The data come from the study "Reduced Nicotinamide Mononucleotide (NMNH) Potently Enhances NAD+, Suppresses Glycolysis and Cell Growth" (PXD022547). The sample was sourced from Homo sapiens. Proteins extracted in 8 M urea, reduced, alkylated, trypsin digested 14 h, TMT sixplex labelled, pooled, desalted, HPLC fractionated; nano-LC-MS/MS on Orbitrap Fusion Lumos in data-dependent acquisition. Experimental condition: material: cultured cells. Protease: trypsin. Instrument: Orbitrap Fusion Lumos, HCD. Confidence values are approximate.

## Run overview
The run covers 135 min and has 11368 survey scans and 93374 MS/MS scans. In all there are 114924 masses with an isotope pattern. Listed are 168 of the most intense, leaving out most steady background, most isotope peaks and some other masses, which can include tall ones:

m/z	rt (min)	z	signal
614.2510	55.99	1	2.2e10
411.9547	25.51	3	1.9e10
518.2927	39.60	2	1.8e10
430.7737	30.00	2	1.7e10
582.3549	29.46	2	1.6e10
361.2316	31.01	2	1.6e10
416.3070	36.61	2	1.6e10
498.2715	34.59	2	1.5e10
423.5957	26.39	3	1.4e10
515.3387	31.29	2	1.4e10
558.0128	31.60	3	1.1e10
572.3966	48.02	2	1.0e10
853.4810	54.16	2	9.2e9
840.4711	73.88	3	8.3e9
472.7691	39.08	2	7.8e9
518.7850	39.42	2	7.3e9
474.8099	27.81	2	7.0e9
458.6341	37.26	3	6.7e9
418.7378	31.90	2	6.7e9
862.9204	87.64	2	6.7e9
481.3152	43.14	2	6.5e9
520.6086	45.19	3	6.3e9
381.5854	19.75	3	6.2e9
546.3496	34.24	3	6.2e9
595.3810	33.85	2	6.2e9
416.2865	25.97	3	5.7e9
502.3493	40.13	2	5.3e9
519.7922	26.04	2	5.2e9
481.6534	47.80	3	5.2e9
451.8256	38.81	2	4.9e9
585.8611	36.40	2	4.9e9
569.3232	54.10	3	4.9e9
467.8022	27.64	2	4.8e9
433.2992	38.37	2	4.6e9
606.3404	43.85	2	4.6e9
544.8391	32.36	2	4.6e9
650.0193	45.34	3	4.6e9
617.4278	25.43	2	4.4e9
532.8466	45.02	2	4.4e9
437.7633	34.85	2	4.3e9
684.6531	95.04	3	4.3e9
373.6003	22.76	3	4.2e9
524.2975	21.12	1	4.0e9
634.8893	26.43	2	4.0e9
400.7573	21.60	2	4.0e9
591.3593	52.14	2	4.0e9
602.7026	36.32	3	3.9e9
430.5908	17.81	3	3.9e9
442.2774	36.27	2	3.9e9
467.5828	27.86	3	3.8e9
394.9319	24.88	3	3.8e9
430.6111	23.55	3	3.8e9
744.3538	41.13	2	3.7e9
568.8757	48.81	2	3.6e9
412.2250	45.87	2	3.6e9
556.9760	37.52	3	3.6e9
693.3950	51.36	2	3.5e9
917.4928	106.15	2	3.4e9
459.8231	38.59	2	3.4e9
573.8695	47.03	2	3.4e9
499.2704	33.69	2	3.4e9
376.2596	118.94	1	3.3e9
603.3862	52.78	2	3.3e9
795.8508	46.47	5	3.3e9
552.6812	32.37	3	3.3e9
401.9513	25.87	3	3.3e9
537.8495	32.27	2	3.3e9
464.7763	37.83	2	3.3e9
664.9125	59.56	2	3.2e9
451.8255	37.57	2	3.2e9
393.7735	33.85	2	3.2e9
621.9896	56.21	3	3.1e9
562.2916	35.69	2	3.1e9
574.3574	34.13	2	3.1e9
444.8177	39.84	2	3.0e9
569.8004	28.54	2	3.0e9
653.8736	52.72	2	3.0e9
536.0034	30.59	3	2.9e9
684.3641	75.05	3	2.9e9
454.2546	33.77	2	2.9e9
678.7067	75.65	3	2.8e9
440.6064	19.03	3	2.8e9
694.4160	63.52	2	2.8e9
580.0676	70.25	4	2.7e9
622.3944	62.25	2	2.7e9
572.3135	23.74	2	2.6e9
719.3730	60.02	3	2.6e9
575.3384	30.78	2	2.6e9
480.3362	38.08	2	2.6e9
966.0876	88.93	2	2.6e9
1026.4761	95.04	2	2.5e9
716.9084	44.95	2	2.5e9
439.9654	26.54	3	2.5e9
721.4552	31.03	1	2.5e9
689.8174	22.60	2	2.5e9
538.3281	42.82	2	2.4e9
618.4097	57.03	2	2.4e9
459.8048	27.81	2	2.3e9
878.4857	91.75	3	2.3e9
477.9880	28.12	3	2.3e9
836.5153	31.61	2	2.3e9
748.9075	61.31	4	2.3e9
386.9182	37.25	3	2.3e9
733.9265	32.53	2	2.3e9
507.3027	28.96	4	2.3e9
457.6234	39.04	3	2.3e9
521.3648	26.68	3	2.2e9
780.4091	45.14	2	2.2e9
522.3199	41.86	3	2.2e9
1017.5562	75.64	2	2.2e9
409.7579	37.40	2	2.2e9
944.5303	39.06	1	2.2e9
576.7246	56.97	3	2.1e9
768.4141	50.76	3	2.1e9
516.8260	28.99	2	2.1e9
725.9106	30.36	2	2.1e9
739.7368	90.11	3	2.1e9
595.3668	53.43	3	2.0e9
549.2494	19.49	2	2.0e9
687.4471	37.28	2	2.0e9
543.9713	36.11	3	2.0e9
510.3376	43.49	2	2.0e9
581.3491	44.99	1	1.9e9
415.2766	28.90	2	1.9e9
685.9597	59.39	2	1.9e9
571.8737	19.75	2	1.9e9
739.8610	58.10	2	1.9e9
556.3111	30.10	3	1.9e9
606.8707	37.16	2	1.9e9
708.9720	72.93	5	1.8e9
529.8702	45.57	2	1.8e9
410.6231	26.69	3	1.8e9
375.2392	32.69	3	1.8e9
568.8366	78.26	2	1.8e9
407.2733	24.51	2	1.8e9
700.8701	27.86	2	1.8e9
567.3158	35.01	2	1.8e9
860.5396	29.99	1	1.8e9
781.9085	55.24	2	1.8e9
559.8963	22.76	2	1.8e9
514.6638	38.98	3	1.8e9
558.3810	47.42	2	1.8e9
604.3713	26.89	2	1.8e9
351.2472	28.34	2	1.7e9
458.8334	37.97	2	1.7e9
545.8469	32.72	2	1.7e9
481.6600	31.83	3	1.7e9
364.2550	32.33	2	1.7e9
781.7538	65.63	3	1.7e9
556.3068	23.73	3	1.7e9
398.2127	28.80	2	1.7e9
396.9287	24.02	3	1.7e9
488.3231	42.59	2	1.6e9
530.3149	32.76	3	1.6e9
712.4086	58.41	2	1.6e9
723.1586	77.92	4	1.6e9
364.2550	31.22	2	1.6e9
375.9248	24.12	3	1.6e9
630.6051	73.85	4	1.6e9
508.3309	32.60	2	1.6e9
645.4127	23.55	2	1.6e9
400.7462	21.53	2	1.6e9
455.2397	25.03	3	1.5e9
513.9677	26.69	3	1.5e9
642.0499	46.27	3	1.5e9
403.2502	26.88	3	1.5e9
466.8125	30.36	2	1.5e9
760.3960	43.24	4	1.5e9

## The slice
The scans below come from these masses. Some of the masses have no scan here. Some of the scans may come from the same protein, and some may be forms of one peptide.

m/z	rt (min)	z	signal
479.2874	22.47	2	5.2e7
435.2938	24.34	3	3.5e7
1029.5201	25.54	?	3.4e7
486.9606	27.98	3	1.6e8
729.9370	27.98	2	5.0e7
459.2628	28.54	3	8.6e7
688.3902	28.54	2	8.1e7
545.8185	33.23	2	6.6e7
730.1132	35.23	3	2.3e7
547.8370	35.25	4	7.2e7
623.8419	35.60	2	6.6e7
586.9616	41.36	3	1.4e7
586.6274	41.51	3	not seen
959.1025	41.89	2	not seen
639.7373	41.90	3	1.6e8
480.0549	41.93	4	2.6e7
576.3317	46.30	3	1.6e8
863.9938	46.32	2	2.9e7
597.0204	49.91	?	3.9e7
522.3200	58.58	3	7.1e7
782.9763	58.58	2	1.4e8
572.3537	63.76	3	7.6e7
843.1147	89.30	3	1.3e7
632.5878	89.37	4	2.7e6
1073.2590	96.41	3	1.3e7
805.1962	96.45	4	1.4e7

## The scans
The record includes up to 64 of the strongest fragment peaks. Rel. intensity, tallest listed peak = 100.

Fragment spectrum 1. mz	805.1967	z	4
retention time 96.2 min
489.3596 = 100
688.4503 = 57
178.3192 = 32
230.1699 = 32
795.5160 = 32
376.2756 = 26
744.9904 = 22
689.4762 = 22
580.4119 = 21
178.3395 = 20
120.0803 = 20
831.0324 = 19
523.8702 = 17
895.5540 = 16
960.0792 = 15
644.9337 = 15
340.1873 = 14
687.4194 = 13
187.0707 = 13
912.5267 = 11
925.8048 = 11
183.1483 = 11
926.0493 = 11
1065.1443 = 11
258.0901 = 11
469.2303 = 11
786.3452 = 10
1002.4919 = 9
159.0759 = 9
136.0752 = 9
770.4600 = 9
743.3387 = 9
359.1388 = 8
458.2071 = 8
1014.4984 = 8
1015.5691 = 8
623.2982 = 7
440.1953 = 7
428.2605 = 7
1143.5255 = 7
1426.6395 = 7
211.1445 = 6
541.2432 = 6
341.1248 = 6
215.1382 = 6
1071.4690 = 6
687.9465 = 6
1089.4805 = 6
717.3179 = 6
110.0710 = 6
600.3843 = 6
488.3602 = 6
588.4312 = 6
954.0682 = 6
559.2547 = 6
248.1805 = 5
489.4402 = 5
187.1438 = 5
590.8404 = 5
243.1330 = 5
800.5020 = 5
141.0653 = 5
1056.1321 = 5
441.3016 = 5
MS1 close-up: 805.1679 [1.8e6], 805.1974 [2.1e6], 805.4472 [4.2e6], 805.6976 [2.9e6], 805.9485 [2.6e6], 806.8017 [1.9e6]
What it could be: {"GEVPC(cam)TVTSASPLEEATLSELK(tmt)TVLK(tmt)": "99%"}
From: ATP synthase peripheral stalk subunit OSCP, mitochondrial (ATP5PO, P48047)
Explained peaks:
159.08: a2
183.15: internal PL-CO
187.07: b2
187.14: internal TL-CO
211.14: internal PL
215.14: internal TL
230.17: whole tag
243.13: internal LE
258.09: internal PC(cam)
340.19: internal PLE
341.12: internal PC(cam)T-H2O
359.14: internal PC(cam)T
376.28: y1
458.21: internal VPC(cam)T
469.23: internal PLEE
489.36: y2
523.87: y5++
559.25: internal PC(cam)TVT
580.41: y6++
588.43: y3
644.93: y7++
687.42: internal SELK(tmt)
688.45: y8++
689.48: y4
743.34: b7
744.99: y9++
795.52: y10++
831.03: y11++
895.55: y12++
960.08: y13++
1056.13: y15-H2O++
1065.14: y15++
1071.47: b11-H2O
1089.48: b11

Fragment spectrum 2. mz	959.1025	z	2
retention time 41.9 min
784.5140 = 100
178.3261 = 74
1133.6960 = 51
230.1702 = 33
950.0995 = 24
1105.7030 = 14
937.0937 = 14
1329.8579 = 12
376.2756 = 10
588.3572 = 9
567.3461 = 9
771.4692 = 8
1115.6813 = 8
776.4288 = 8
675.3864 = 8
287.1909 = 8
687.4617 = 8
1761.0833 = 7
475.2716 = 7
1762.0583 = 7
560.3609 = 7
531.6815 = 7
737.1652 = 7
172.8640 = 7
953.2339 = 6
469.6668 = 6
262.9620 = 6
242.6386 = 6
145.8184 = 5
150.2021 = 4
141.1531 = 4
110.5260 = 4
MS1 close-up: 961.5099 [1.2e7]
What it could be: {"(tmt)-GTSISTK(tmt)PPLTK(tmt)": "99%"}
From: Replication factor C subunit 4 (RFC4, P35249)
Explained peaks:
230.17: whole tag
287.19: b1
376.28: y1
475.27: b3
560.36: a4
567.35: b7++
588.36: b4
675.39: b5
687.46: y4
771.47: b11++
776.43: b6
784.51: y5
950.10: prec-H2O++
1105.70: a7
1115.68: b7-H2O
1133.70: b7
1329.86: y8

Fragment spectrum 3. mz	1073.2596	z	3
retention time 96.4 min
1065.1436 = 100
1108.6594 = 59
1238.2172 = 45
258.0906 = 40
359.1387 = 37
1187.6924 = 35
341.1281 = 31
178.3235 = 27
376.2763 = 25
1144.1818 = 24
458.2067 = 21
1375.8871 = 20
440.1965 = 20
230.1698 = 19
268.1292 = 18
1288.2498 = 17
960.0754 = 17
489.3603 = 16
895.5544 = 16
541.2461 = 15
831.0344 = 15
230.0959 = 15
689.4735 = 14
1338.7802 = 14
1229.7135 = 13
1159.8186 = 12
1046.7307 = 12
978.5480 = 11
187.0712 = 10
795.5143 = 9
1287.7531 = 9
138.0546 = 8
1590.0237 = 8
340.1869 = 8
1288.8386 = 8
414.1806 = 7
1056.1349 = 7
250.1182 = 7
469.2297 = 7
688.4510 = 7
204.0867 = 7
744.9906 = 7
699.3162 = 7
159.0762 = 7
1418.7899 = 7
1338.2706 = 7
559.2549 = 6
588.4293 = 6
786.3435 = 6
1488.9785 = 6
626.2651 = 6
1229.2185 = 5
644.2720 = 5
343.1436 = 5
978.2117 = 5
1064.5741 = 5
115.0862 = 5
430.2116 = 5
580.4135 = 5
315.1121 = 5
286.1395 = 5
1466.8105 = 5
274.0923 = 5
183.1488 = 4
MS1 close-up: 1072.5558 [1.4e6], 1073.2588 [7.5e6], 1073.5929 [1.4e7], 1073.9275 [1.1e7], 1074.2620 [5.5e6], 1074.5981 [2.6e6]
Same neutral mass as scan 1, at another charge and at about the same time. Recurring here: that scan's y6++, y8++, y9++, y10++, y11++, y12++, y13++ and y15++.
What it could be: {"GEVPC(cam)TVTSASPLEEATLSELK(tmt)TVLK(tmt)": "99%"}
From: ATP synthase peripheral stalk subunit OSCP, mitochondrial (ATP5PO, P48047)
Explained peaks:
159.08: a2
187.07: b2
230.10: internal PC(cam)-CO
230.17: whole tag
258.09: internal PC(cam)
268.13: b3-H2O
286.14: b3
340.19: internal PLE
341.13: internal PC(cam)T-H2O
359.14: internal PC(cam)T
376.28: y1
458.21: internal VPC(cam)T
469.23: internal PLEE
489.36: y2
559.25: internal PC(cam)TVT
580.41: y6++
588.43: y3
626.27: b6-H2O
644.27: b6
688.45: y8++
689.47: y4
744.99: y9++
795.51: y10++
831.03: y11++
895.55: y12++
960.08: y13++
978.21: y23+++
978.55: y23+++ isotope
1046.73: y5
1056.13: y15-H2O++
1065.14: y15++
1108.66: y16++
1144.18: y17++
1159.82: y6
1187.69: y18++
1229.22: y19-H2O++
1229.71: y19-NH3++
1238.22: y19++
1287.75: y20++
1288.25: y20++ isotope
1338.27: y21++
1338.78: y21++ isotope
1375.89: y8
1466.81: y23++
1488.98: y9
1590.02: y10

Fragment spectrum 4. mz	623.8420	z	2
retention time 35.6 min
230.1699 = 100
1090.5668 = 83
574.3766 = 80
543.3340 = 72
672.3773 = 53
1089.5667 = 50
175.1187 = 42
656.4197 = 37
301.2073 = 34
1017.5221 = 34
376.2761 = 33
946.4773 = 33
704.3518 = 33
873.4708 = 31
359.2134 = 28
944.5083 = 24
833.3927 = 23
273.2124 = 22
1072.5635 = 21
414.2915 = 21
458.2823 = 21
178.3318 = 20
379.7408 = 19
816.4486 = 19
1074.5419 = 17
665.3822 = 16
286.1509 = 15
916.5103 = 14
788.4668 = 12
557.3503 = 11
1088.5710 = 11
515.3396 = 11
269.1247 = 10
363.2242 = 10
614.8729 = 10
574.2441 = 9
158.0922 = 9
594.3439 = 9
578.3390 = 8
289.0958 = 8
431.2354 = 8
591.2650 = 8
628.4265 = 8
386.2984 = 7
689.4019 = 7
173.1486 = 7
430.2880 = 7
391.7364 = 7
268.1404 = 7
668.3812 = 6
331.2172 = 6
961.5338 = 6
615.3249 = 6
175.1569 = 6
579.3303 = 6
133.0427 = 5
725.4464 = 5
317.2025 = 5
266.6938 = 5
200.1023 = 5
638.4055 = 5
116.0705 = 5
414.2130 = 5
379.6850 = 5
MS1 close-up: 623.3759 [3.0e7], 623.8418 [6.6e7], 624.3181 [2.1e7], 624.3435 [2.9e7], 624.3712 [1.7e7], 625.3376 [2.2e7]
What it could be: {"(tmt)-ALEIC(cam)GAQR": "95%"}
From: Testis-specific Y-encoded-like protein 1 (TSPYL1, Q9H0U9)
Explained peaks:
133.04: C(cam) immonium
158.09: y1-NH3
175.12: y1
230.17: whole tag
273.21: a1
286.15: y2-NH3
289.10: internal C(cam)GA
301.21: b1
386.30: a2
414.21: y4-NH3
414.29: b2
431.24: y4
515.34: a3
543.33: b3
574.24: y5-NH3
591.27: y5
615.32: prec-NH3++
628.43: a4
638.41: b4-H2O
656.42: b4
704.35: y6
816.45: b5
833.39: y7
873.47: b6
916.51: a7
944.51: b7
946.48: y8
1072.56: b8

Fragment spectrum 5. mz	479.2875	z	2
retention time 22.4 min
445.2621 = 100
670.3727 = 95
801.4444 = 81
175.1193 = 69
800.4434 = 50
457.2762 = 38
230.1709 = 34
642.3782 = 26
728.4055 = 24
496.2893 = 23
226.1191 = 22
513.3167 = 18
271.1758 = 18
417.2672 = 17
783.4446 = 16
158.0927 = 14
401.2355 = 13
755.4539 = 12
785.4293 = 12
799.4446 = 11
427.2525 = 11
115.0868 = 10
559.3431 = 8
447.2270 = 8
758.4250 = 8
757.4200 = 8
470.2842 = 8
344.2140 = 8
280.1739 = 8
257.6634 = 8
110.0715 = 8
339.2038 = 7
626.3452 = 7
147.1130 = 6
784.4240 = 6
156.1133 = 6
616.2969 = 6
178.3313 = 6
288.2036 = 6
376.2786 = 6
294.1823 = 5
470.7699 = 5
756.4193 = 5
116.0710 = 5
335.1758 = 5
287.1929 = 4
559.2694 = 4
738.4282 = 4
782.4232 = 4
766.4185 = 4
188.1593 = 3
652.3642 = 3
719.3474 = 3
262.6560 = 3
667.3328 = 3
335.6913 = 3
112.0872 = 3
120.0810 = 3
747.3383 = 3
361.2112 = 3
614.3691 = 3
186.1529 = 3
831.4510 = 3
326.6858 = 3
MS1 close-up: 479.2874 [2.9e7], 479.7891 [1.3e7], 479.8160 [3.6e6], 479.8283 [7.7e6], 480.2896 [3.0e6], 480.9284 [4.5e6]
What it could be: {"(tmt)-GGTPQIR": "50%"}
From: Testis-specific Y-encoded-like protein 1 (TSPYL1, Q9H0U9), if the peptide is right
Explained peaks:
112.09: R-NH3 immonium
158.09: y1-NH3
175.12: y1
226.12: internal PQ
230.17: whole tag
271.18: y2-NH3
287.19: b1
288.20: y2
339.20: internal PQI
344.21: b2
417.27: a3
427.25: b3-H2O
445.26: b3
470.28: prec-H2O++
470.77: prec-NH3++
496.29: y4-NH3
513.32: y4
614.37: y5
642.38: a5
652.36: b5-H2O
670.37: b5

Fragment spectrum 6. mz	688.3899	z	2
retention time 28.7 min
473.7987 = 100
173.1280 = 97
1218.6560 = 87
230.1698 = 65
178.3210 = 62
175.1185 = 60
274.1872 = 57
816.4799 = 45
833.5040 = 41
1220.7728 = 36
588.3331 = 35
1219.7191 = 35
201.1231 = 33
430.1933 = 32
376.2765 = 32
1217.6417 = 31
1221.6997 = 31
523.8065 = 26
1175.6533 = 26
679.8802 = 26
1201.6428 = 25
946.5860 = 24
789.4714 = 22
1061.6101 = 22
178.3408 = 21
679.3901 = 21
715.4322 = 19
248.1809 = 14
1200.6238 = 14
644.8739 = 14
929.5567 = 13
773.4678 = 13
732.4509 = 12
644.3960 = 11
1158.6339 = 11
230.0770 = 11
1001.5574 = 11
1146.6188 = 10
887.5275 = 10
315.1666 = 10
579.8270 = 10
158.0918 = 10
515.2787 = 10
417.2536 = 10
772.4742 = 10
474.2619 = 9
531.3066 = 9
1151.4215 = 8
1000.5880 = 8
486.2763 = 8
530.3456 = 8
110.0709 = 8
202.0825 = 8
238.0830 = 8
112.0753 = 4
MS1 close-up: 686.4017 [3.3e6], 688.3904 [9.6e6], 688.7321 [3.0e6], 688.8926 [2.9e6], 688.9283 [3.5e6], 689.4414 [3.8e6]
What it could be: {"SLNDITAK(tmt)ER": "99%"}
From: ATP synthase peripheral stalk subunit OSCP, mitochondrial (ATP5PO, P48047)
Explained peaks:
158.09: y1-NH3
173.13: a2
175.12: y1
201.12: b2
202.08: internal ND-CO
230.08: internal ND
230.17: whole tag
315.17: b3
417.25: y5++
430.19: b4
473.80: y6++
530.35: internal TAK(tmt)
531.31: y7++
579.83: y8-NH3++
588.33: y8++
644.40: y3-NH3
644.87: y9++
679.39: prec-H2O++
679.88: prec-NH3++
715.43: y4-NH3
732.45: y4
816.48: y5-NH3
833.50: y5
929.56: y6-NH3
946.59: y6
1061.61: y7
1158.63: y8-NH3
1175.65: y8
1201.64: b9

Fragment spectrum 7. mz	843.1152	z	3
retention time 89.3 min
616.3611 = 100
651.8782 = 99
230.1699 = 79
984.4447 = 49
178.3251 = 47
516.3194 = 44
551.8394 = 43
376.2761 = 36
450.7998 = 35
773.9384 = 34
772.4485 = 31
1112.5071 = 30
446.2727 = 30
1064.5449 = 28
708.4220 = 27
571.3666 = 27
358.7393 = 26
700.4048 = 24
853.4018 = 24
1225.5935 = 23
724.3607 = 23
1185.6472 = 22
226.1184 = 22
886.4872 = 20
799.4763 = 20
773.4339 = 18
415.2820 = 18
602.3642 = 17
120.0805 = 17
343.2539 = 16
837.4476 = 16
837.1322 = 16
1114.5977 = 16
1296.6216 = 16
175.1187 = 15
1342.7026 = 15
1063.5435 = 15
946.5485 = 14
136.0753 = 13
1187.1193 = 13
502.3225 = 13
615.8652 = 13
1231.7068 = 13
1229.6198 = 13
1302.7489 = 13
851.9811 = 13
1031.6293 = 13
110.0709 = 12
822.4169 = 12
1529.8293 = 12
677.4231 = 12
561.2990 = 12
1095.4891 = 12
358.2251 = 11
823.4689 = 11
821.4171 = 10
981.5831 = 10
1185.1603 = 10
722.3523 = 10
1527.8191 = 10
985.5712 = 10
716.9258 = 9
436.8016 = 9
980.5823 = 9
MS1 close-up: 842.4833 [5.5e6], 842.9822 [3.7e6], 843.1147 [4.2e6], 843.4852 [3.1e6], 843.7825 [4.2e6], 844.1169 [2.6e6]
What it could be: {"(tmt)-K(tmt)ELAMAEALQMEYDALSR": "99%"}
From: Phosphatidylinositol 4-phosphate 3-kinase C2 domain-containing subunit beta (PIK3C2B, O00750)
Explained peaks:
136.08: Y immonium
175.12: y1
230.17: whole tag
358.74: b2++
415.28: b3++
446.27: y4
450.80: b4++
516.32: b5++
551.84: b6++
561.30: y5
616.36: b7++
651.88: b8++
708.42: b9++
724.36: y6
772.45: b10++
837.45: prec-NH3+++
853.40: y7
984.44: y8
1031.63: b5
1095.49: y9-NH3
1112.51: y9
1225.59: y10
1231.71: b7
1296.62: y11
1302.75: b8
Likely also present: (tmt)-LLDEVFFSEK(tmt) [z=2] - y1 376.28, b3 571.37, b4 700.40, b5 799.48, y5 886.49, b6 946.55, y7 1114.60, y8 1229.62, y9 1342.70

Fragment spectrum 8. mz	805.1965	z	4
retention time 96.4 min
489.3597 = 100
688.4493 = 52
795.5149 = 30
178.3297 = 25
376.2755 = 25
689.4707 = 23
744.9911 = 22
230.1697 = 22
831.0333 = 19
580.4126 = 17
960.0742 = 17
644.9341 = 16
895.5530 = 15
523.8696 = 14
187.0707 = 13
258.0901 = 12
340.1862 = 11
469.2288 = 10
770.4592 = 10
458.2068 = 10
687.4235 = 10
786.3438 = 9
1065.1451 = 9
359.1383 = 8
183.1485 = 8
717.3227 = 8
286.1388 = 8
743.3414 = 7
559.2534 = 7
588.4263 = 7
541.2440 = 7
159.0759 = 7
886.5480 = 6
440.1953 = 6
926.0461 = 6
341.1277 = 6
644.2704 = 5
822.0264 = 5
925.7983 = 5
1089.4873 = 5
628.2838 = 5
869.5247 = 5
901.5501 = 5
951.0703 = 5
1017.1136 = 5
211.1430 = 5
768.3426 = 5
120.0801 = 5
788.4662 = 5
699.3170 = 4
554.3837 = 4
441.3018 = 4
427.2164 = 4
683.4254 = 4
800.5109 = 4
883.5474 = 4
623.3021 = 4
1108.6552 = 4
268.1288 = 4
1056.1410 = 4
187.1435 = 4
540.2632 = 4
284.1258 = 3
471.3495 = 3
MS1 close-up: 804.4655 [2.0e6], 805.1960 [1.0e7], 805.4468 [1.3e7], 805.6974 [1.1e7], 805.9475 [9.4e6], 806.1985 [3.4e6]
Same neutral mass as scan 3, in a different charge state and at about the same time. The peaks in common include scan 3's y8++, y9++, y10++, y11++, y12++, y13++, y15++ and y16++.
What it could be: {"GEVPC(cam)TVTSASPLEEATLSELK(tmt)TVLK(tmt)": "99%"}
From: ATP synthase peripheral stalk subunit OSCP, mitochondrial (ATP5PO, P48047)
Explained peaks:
159.08: a2
183.15: internal PL-CO
187.07: b2
211.14: internal PL
230.17: whole tag
258.09: internal PC(cam)
268.13: b3-H2O
286.14: b3
340.19: internal PLE
341.13: internal PC(cam)T-H2O
359.14: internal PC(cam)T
376.28: y1
427.22: internal SPLE
458.21: internal VPC(cam)T
469.23: internal PLEE
471.35: y2-H2O
489.36: y2
523.87: y5++
540.26: internal PLEEA
559.25: internal PC(cam)TVT
580.41: y6++
588.43: y3
644.27: b6
644.93: y7++
687.42: internal SELK(tmt)
688.45: y8++
689.47: y4
743.34: b7
744.99: y9++
795.51: y10++
822.03: y11-H2O++
831.03: y11++
886.55: y12-H2O++
895.55: y12++
951.07: y13-H2O++
960.07: y13++
1056.14: y15-H2O++
1065.15: y15++
1089.49: b11
1108.66: y16++

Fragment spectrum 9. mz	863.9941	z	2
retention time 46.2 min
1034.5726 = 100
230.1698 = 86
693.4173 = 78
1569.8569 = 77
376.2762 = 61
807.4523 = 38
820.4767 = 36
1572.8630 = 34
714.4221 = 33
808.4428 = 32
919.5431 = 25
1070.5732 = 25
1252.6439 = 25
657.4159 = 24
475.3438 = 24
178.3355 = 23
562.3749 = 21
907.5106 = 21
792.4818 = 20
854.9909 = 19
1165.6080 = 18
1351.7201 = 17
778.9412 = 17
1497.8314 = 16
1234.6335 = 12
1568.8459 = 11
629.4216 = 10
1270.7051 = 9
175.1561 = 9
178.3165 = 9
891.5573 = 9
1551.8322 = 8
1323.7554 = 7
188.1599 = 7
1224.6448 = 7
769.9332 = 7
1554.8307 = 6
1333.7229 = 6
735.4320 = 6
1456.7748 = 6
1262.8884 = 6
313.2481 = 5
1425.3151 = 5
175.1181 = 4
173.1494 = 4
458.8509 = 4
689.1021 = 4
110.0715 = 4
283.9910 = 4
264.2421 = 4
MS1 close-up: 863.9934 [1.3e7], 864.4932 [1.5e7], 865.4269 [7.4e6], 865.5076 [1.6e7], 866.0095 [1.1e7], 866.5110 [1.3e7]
What it could be: {"IGEK(tmt)YVDMSVK(tmt)": "99%"}
From: ATP synthase peripheral stalk subunit OSCP, mitochondrial (ATP5PO, P48047)
Explained peaks:
230.17: whole tag
376.28: y1
475.34: y2
562.37: y3
629.42: a4
657.42: b4
693.42: y4
714.42: y8++
769.93: y9-H2O++
778.94: y9++
792.48: a5
807.45: y10++
808.44: y5
820.48: b5
854.99: prec-H2O++
907.51: y6
919.54: b6
1034.57: b7
1070.57: y7
1165.61: b8
1224.64: a9
1234.63: b9-H2O
1252.64: b9
1351.72: b10

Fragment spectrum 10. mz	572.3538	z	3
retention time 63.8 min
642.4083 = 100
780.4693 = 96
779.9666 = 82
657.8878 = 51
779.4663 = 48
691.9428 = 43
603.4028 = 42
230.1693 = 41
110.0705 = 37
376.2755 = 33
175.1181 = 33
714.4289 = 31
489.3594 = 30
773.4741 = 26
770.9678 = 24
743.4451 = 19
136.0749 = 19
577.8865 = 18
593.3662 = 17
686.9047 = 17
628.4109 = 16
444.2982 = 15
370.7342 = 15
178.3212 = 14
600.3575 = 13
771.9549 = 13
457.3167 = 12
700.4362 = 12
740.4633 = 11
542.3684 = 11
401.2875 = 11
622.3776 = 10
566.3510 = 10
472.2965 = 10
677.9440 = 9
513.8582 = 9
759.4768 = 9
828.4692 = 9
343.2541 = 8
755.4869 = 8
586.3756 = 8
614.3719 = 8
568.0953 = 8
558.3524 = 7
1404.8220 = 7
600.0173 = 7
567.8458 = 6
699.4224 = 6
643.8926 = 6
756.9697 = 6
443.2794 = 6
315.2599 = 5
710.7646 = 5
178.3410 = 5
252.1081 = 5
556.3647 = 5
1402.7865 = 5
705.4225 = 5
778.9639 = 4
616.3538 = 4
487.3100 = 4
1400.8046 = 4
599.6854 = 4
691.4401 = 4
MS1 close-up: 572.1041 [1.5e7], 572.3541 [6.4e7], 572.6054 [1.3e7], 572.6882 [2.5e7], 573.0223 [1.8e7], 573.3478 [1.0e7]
What it could be: {"(tmt)-LEQVEK(tmt)ELLR": "99%"}
From: ATP synthase peripheral stalk subunit OSCP, mitochondrial (ATP5PO, P48047)
Explained peaks:
175.12: y1
230.17: whole tag
315.26: a1
343.25: b1
401.29: y3
444.30: y5++
472.30: b2
558.35: y7++
566.35: prec-H2O+++
586.38: internal VEK(tmt)
593.37: b6++
600.36: b3
616.35: internal EK(tmt)E
622.38: y8++
657.89: b7++
686.90: y9++
699.42: b4
705.42: b8-H2O++
714.43: b8++
770.97: b9++
828.47: b5

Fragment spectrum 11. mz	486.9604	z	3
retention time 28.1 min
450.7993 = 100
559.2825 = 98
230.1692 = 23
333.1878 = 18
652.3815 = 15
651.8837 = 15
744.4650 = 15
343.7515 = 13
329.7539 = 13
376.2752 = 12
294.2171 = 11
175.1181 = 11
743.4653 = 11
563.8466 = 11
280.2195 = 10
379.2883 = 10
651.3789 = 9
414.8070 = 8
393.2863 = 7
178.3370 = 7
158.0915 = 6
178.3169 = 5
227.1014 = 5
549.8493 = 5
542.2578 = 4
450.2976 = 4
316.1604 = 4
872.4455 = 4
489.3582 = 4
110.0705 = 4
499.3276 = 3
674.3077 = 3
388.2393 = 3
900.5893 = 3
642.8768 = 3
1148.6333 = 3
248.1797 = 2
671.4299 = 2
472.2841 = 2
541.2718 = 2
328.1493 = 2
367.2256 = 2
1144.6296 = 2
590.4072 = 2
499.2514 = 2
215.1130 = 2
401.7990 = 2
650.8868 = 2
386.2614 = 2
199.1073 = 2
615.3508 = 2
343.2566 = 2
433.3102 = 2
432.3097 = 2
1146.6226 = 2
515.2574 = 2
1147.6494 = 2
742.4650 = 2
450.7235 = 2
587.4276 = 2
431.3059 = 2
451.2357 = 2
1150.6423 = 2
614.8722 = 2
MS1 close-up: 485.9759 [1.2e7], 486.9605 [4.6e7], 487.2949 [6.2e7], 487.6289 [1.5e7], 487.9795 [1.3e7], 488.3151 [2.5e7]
What it could be: {"(tmt)-K(tmt)VVDPETGR": "99%"}
From: ADP-ribosylation factor-like protein 6-interacting protein 4 (ARL6IP4, Q66PJ3)
Explained peaks:
158.09: y1-NH3
175.12: y1
199.11: internal PE-CO
215.11: y2-NH3
227.10: internal PE
230.17: whole tag
294.22: b1++
316.16: y3-NH3
328.15: internal PET
333.19: y3
343.75: b2++
393.29: b3++
450.80: b4++
499.33: b5++
541.27: y5-H2O
542.26: y5-NH3
559.28: y5
563.85: b6++
587.43: b1
642.88: b8++
674.31: y6
872.45: y8
900.59: b4

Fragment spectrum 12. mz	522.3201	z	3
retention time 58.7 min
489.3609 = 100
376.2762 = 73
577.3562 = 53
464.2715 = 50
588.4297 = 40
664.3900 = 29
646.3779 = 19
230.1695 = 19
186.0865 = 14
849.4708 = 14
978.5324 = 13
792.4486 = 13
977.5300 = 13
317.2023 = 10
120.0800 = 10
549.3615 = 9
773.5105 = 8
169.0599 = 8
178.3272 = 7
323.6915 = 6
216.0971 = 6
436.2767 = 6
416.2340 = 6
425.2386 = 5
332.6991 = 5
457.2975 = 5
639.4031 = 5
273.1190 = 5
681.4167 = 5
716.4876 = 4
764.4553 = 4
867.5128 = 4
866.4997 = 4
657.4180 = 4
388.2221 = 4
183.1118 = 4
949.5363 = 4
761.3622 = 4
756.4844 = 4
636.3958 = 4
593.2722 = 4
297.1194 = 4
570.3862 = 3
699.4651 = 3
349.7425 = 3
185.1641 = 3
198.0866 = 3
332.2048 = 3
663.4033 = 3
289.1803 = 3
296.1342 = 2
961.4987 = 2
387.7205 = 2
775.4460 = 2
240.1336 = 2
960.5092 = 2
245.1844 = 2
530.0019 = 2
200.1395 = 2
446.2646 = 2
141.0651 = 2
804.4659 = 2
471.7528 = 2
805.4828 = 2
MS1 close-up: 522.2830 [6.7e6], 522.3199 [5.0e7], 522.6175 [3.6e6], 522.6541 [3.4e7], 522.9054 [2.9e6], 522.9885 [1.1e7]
What it could be: {"(tmt)-SFLSQGQVLK(tmt)": "99%"}
From: ATP synthase peripheral stalk subunit OSCP, mitochondrial (ATP5PO, P48047)
Explained peaks:
120.08: F immonium
186.09: internal QG
198.09: internal SQ-H2O
216.10: internal SQ
230.17: whole tag
245.18: y2++
273.12: internal SQG
317.20: b1
376.28: y1
436.28: a2
446.26: b2-H2O
464.27: b2
489.36: y2
549.36: a3
577.36: b3
588.43: y3
636.40: a4
646.38: b4-H2O
664.39: b4
699.47: y4-NH3
716.49: y4
756.48: y5-NH3
764.46: a5
773.51: y5
792.45: b5
849.47: b6
949.54: a7
960.51: b7-NH3
977.53: b7
978.53: b7 isotope

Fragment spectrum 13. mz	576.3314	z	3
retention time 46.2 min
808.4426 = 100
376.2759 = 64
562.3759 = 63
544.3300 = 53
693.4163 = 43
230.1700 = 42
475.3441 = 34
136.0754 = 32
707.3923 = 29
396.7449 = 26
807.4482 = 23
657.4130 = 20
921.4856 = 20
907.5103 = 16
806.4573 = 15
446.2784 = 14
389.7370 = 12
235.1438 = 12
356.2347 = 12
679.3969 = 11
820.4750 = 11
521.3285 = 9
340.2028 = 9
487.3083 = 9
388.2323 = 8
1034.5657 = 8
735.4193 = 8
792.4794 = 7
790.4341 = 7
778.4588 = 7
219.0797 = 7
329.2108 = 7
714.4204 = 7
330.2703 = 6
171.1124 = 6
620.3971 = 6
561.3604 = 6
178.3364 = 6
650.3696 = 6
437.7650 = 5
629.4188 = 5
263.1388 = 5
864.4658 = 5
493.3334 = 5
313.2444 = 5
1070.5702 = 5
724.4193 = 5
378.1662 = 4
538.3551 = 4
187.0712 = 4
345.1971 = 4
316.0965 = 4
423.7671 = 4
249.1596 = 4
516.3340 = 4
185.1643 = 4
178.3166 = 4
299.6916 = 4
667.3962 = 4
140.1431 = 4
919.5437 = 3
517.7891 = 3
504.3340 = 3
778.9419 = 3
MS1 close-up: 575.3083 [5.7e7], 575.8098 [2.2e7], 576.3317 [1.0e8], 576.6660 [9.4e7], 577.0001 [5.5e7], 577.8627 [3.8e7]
Same neutral mass as scan 9, in a different charge state and at about the same time. Recurring here: that scan's y3, y4, y5, y6, y7, y8++, y9++ and y10++.
What it could be: {"IGEK(tmt)YVDMSVK(tmt)": "99%"}
From: ATP synthase peripheral stalk subunit OSCP, mitochondrial (ATP5PO, P48047)
Explained peaks:
136.08: Y immonium
171.11: b2
187.07: internal GE
219.08: internal MS
230.17: whole tag
235.14: internal YV-CO
263.14: internal YV
329.21: b4++
376.28: y1
378.17: internal YVD
475.34: y2
487.31: internal EK(tmt)
493.33: internal K(tmt)Y-CO
517.79: b7++
521.33: internal K(tmt)Y
544.33: internal GEK(tmt)
562.38: y3
620.40: internal K(tmt)YV
629.42: a4
650.37: internal EK(tmt)Y
657.41: b4
693.42: y4
707.39: internal GEK(tmt)Y
714.42: y8++
735.42: internal K(tmt)YVD
778.94: y9++
790.43: y5-H2O
792.48: a5
807.45: y10++
808.44: y5
820.48: b5
907.51: y6
919.54: b6
1034.57: b7
1070.57: y7

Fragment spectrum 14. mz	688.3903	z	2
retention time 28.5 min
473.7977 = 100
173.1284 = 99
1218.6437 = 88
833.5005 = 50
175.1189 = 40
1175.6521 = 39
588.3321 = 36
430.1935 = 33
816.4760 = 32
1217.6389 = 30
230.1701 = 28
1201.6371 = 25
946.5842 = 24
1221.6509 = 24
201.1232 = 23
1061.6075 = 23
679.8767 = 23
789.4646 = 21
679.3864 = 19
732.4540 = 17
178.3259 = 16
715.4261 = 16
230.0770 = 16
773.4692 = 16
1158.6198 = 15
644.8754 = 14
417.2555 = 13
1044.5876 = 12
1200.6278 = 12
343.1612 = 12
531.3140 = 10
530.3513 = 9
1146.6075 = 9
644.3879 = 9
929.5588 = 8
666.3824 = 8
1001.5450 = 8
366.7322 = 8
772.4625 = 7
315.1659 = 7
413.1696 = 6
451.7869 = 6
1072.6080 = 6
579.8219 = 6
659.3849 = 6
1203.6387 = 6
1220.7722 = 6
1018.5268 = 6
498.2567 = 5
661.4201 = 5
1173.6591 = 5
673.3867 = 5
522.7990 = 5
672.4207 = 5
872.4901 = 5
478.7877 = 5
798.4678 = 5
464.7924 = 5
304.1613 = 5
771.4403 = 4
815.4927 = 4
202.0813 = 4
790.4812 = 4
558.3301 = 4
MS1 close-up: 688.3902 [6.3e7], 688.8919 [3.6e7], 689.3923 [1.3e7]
Same precursor as scan 6 and at about the same time. The peaks in common include scan 6's y5++, y6, y6++, y7, y7++, y8, y8++ and y9++.
What it could be: {"SLNDITAK(tmt)ER": "99%"}
From: ATP synthase peripheral stalk subunit OSCP, mitochondrial (ATP5PO, P48047)
Explained peaks:
173.13: a2
175.12: y1
201.12: b2
202.08: internal ND-CO
230.08: internal ND
230.17: whole tag
304.16: y2
315.17: b3
343.16: internal LND
413.17: b4-NH3
417.26: y5++
430.19: b4
464.79: y6-H2O++
473.80: y6++
522.80: y7-NH3++
530.35: internal TAK(tmt)
531.31: y7++
579.82: y8-NH3++
588.33: y8++
644.39: y3-NH3
644.88: y9++
661.42: y3
679.39: prec-H2O++
679.88: prec-NH3++
715.43: y4-NH3
732.45: y4
815.49: y5-H2O
816.48: y5-NH3
833.50: y5
929.56: y6-NH3
946.58: y6
1044.59: y7-NH3
1061.61: y7
1072.61: b8
1158.62: y8-NH3
1175.65: y8

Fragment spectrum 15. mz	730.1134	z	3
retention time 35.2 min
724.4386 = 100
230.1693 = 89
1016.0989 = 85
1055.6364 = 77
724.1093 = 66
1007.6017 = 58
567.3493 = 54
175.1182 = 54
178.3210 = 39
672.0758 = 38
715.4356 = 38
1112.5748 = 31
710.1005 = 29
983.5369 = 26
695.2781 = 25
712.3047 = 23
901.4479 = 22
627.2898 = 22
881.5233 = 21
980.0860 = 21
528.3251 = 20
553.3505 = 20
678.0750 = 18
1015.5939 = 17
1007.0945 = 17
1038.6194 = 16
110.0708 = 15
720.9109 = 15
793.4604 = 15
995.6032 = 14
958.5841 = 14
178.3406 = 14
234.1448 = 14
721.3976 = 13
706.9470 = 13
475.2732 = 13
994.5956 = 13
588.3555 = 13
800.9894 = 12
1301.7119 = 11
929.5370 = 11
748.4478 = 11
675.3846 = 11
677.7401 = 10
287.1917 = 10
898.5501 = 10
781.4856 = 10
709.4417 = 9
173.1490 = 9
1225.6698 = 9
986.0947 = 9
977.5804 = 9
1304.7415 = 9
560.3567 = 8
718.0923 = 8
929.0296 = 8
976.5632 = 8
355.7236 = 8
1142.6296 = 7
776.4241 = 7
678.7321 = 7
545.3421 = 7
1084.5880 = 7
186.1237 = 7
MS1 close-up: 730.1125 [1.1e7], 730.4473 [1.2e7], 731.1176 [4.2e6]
Against scan 2, the neutral mass is about 271.13 Da heavier. The peaks in common include scan 2's b1, b3, b4, b5, b6 and b7++. Moved by the same mass: that scan's y4 to 958.58 (y6 here), y5 to 1055.64 (y7 here).
What it could be: {"(tmt)-GTSISTK(tmt)PPLTK(tmt)DR": "99%"}
From: Replication factor C subunit 4 (RFC4, P35249)
Explained peaks:
175.12: y1
230.17: whole tag
287.19: b1
475.27: b3
528.33: y7++
560.36: a4
567.35: b7++
588.36: b4
675.38: b5
706.95: y8++
724.11: prec-H2O+++
724.44: prec-NH3+++
748.45: y4
776.42: b6
800.99: y10++
881.52: internal PPLTK(tmt)D
958.58: y6
1007.60: b13++
1038.62: y7-NH3
1055.64: y7

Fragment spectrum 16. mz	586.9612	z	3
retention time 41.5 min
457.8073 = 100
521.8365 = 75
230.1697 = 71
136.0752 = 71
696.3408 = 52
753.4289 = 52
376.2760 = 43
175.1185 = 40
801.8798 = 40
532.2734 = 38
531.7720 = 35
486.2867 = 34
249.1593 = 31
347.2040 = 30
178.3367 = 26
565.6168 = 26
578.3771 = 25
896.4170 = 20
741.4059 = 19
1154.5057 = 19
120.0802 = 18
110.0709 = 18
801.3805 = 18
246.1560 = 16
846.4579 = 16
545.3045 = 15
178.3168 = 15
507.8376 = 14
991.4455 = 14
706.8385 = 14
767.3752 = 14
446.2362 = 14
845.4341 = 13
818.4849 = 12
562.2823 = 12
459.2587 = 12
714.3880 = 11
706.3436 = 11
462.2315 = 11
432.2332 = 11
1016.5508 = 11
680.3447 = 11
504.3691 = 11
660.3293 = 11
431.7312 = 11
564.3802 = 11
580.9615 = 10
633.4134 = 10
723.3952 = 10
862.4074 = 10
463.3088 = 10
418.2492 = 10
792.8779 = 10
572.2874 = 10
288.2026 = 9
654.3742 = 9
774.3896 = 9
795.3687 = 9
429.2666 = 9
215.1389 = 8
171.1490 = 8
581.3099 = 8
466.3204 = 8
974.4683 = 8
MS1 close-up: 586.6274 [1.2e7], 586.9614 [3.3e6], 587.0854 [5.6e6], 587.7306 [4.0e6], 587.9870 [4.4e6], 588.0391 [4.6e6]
What it could be: {"(tmt)-STYDAEMLRDATR selected as M+1": "99%"}
From: Phosphatidylinositol 4-phosphate 3-kinase C2 domain-containing subunit beta (PIK3C2B, O00750)
Explained peaks:
136.08: Y immonium
175.12: y1
230.17: whole tag
347.20: y3
418.25: b2
431.73: y7++
432.23: y7++ isotope
462.23: y4
531.77: y9++
532.27: y9++ isotope
581.31: b3
696.34: b4
706.34: b10++
714.39: y6-NH3
767.38: b5
845.43: y7-NH3
896.42: b6
974.47: y8-NH3

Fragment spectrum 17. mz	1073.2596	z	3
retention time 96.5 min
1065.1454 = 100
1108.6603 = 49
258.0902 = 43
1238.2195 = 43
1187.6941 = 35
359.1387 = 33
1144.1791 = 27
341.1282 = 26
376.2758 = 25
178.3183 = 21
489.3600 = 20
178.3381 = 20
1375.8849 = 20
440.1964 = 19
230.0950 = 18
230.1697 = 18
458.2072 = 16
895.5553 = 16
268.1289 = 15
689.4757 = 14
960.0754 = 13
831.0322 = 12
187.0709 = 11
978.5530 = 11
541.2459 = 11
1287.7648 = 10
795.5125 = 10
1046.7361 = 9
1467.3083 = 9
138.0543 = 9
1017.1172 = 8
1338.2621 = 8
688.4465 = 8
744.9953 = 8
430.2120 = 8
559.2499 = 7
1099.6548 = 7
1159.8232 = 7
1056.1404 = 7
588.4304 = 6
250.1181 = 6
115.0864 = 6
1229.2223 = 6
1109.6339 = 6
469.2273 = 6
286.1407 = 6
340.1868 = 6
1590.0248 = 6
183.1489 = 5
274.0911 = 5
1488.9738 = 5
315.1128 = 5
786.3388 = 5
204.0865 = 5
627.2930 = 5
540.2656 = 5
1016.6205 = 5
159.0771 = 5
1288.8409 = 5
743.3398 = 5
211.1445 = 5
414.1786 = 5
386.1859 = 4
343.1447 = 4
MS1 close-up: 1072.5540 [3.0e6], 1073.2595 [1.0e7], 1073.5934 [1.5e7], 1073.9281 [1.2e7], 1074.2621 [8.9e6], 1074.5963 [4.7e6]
The same precursor as scan 3 and at about the same time. The peaks in common include that scan's y13++, y15++, y16++, y17++, y18++, y19++, y20++ and y21++.
What it could be: {"GEVPC(cam)TVTSASPLEEATLSELK(tmt)TVLK(tmt)": "99%"}
From: ATP synthase peripheral stalk subunit OSCP, mitochondrial (ATP5PO, P48047)
Explained peaks:
159.08: a2
183.15: internal PL-CO
187.07: b2
211.14: internal PL
230.10: internal PC(cam)-CO
230.17: whole tag
258.09: internal PC(cam)
268.13: b3-H2O
286.14: b3
340.19: internal PLE
341.13: internal PC(cam)T-H2O
359.14: internal PC(cam)T
376.28: y1
458.21: internal VPC(cam)T
469.23: internal PLEE
489.36: y2
540.27: internal PLEEA
588.43: y3
688.45: y8++
689.48: y4
743.34: b7
745.00: y9++
795.51: y10++
831.03: y11++
895.56: y12++
960.08: y13++
1016.62: y14++
1017.12: y14++ isotope
1046.74: y5
1056.14: y15-H2O++
1065.15: y15++
1099.65: y16-H2O++
1108.66: y16++
1144.18: y17++
1159.82: y6
1187.69: y18++
1229.22: y19-H2O++
1238.22: y19++
1287.76: y20++
1338.26: y21++
1375.88: y8
1488.97: y9
1590.02: y10

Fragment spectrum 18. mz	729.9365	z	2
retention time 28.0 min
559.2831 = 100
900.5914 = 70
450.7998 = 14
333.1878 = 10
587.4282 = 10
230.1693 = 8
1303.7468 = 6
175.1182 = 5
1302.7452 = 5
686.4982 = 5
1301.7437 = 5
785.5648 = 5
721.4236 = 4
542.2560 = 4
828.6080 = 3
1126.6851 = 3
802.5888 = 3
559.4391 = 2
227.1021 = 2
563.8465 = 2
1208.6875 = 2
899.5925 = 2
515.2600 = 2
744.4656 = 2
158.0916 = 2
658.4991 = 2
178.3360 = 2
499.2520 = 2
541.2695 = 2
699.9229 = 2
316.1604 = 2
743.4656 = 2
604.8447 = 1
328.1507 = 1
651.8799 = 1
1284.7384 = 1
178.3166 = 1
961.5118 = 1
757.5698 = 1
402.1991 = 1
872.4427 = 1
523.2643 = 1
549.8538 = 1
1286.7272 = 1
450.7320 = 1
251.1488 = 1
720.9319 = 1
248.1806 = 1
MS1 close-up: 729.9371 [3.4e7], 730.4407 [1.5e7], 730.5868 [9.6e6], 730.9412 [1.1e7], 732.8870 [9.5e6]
The same neutral mass as scan 11, at another charge and at about the same time. The peaks in common include scan 11's b1, b4, b4++, b6++, y1, y3, y5 and y8.
What it could be: {"(tmt)-K(tmt)VVDPETGR": "99%"}
From: ADP-ribosylation factor-like protein 6-interacting protein 4 (ARL6IP4, Q66PJ3)
Explained peaks:
158.09: y1-NH3
175.12: y1
227.10: internal PE
230.17: whole tag
316.16: y3-NH3
328.15: internal PET
333.19: y3
450.80: b4++
541.27: y5-H2O
542.26: y5-NH3
559.28: y5
563.85: b6++
587.43: b1
658.50: a2
686.50: b2
720.93: prec-H2O++
721.42: prec-NH3++
757.57: a3
785.56: b3
872.44: y8
900.59: b4
1126.69: b6

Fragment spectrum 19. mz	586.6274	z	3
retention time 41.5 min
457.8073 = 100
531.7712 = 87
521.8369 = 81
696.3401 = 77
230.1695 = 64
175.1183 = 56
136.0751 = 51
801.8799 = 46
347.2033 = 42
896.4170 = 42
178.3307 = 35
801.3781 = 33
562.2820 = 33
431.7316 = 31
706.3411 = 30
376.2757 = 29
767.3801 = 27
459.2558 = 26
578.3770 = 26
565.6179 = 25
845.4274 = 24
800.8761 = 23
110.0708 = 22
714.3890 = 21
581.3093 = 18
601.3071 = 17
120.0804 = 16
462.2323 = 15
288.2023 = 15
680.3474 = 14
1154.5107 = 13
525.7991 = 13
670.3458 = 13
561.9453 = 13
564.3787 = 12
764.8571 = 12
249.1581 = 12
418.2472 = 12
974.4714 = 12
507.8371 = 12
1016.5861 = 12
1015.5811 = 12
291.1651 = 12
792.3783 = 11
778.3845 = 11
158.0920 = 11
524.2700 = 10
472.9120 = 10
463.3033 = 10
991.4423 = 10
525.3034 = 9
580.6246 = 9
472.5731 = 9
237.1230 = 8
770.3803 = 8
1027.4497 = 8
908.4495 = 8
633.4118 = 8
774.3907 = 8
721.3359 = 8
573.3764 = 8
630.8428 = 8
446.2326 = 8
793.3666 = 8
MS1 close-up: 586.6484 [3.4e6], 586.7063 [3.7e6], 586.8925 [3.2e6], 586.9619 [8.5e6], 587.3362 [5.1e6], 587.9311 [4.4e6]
What it could be: {"(tmt)-STYDAEMLRDATR": "99%"}
From: Phosphatidylinositol 4-phosphate 3-kinase C2 domain-containing subunit beta (PIK3C2B, O00750)
Explained peaks:
136.08: Y immonium
158.09: y1-NH3
175.12: y1
230.17: whole tag
347.20: y3
418.25: b2
431.73: y7++
462.23: y4
531.77: y9++
580.62: prec-H2O+++
581.31: b3
601.31: y5-NH3
696.34: b4
706.34: b10++
714.39: y6-NH3
721.34: y12++
767.38: b5
792.38: b12++
845.43: y7-NH3
896.42: b6
974.47: y8-NH3
1027.45: b7

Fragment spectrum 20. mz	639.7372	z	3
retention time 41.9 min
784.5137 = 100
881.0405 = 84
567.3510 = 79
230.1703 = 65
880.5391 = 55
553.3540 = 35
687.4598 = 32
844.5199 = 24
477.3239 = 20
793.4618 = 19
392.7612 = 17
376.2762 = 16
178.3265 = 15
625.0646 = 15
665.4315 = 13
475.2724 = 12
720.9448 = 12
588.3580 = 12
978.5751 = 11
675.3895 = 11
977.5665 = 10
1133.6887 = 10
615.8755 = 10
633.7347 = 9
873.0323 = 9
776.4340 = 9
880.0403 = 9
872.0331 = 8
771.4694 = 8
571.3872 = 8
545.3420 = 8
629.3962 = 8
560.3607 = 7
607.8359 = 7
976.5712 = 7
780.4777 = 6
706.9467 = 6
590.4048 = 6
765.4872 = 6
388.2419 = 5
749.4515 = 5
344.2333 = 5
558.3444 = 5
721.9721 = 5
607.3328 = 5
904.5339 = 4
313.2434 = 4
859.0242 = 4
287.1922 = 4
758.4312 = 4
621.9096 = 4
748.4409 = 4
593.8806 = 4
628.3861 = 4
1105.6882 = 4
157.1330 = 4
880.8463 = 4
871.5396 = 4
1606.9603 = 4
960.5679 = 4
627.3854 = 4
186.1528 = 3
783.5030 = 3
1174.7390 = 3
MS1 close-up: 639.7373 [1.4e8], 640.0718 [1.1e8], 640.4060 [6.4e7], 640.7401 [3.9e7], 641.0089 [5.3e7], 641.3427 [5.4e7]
Same neutral mass as scan 2, in a different charge state and at about the same time. The peaks in common include that scan's b5, b6, b7, b7++, b11++, y1, y4 and y5.
What it could be: {"(tmt)-GTSISTK(tmt)PPLTK(tmt)": "99%"}
From: Replication factor C subunit 4 (RFC4, P35249)
Explained peaks:
230.17: whole tag
287.19: b1
344.23: y4++
376.28: y1
388.24: b2
392.76: y5++
475.27: b3
477.32: y2
558.34: b7-H2O++
560.36: a4
567.35: b7++
571.39: y6++
588.36: b4
590.40: y3
615.88: b8++
621.91: y7++
633.73: prec-H2O+++
665.43: y8++
675.39: b5
687.46: y4
720.94: b10++
721.97: y9++
748.44: a6
758.43: b6-H2O
765.49: y10++
771.47: b11++
776.43: b6
784.51: y5
1133.69: b7

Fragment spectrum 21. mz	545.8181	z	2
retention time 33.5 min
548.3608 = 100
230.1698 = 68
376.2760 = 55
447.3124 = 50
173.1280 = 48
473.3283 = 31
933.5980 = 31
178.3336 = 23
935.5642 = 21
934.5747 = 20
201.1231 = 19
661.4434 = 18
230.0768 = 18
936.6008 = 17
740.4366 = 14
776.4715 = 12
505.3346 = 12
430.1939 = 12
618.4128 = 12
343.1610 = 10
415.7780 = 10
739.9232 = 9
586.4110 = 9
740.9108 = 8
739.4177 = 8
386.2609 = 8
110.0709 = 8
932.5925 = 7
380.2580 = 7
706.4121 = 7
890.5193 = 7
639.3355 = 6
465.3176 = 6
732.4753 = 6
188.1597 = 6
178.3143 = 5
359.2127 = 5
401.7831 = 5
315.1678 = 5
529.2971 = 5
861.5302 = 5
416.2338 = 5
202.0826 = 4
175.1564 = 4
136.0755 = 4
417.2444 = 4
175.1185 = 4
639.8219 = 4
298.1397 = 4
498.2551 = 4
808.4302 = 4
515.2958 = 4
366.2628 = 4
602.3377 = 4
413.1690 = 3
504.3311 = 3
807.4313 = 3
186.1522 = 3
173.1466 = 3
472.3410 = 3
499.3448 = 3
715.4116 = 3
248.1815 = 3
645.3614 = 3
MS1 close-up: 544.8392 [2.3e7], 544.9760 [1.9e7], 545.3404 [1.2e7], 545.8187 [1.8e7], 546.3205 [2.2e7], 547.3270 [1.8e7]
Relative to scan 6, this peptide measures about 285.14 Da lighter. Shared peaks include scan 6's b2, b3 and b4. Moved by the same mass: scan 6's y4 to 447.31 (y2 here), y5 to 548.36 (y3 here), y6 to 661.44 (y4 here), y7 to 776.47 (y5 here), y8 to 890.52 (y6 here).
What it could be: {"SLNDITAK(tmt)": "99%"}
From: ATP synthase peripheral stalk subunit OSCP, mitochondrial (ATP5PO, P48047)
Explained peaks:
173.13: a2
201.12: b2
202.08: internal ND-CO
230.08: internal ND
230.17: whole tag
298.14: b3-NH3
315.17: b3
343.16: internal LND
376.28: y1
413.17: b4-NH3
430.19: b4
447.31: y2
548.36: y3
661.44: y4
776.47: y5
890.52: y6

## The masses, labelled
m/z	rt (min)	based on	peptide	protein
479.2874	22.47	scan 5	(tmt)-GGTPQIR (only a guess)	TSPYL1, if the peptide is right
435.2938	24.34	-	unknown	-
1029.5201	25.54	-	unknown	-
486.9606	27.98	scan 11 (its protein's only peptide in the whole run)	(tmt)-K(tmt)VVDPETGR	ARL6IP4 (rests on one peptide)
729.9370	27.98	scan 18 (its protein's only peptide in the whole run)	(tmt)-K(tmt)VVDPETGR	ARL6IP4 (rests on one peptide)
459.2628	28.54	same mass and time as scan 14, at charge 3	SLNDITAK(tmt)ER	ATP5PO
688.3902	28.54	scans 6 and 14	SLNDITAK(tmt)ER	ATP5PO
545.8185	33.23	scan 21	SLNDITAK(tmt)	ATP5PO
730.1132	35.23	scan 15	(tmt)-GTSISTK(tmt)PPLTK(tmt)DR	RFC4
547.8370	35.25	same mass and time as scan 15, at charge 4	(tmt)-GTSISTK(tmt)PPLTK(tmt)DR	RFC4
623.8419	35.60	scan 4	(tmt)-ALEIC(cam)GAQR	TSPYL1
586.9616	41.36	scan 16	(tmt)-STYDAEMLRDATR selected as M+1	PIK3C2B
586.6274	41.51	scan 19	(tmt)-STYDAEMLRDATR	PIK3C2B
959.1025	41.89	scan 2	(tmt)-GTSISTK(tmt)PPLTK(tmt)	RFC4
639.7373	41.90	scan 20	(tmt)-GTSISTK(tmt)PPLTK(tmt)	RFC4
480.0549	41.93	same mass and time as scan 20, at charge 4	(tmt)-GTSISTK(tmt)PPLTK(tmt)	RFC4
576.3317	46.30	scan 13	IGEK(tmt)YVDMSVK(tmt)	ATP5PO
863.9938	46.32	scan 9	IGEK(tmt)YVDMSVK(tmt)	ATP5PO
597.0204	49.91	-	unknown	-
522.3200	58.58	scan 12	(tmt)-SFLSQGQVLK(tmt)	ATP5PO
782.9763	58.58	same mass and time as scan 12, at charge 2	(tmt)-SFLSQGQVLK(tmt)	ATP5PO
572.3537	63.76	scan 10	(tmt)-LEQVEK(tmt)ELLR	ATP5PO
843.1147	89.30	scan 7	(tmt)-K(tmt)ELAMAEALQMEYDALSR	PIK3C2B
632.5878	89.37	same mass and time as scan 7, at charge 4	(tmt)-K(tmt)ELAMAEALQMEYDALSR	PIK3C2B
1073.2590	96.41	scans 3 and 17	GEVPC(cam)TVTSASPLEEATLSELK(tmt)TVLK(tmt)	ATP5PO
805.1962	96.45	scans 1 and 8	GEVPC(cam)TVTSASPLEEATLSELK(tmt)TVLK(tmt)	ATP5PO

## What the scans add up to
- Scans 1, 3, 6, 8, 9, 10, 12, 13, 14, 17 and 21: 6 peptides of ATP synthase peripheral stalk subunit OSCP, mitochondrial (ATP5PO, P48047). These scans cover residues 55-64, 91-100, 137-172 and 189-199 of its 213 residues.
- Scans 2, 15 and 20: 2 peptides of Replication factor C subunit 4 (RFC4, P35249). These scans cover residues 7-20 of its 363 residues.
- Scans 7, 16 and 19: 2 peptides of Phosphatidylinositol 4-phosphate 3-kinase C2 domain-containing subunit beta (PIK3C2B, O00750). These scans cover residues 22-39 and 242-254 of its 1634 residues.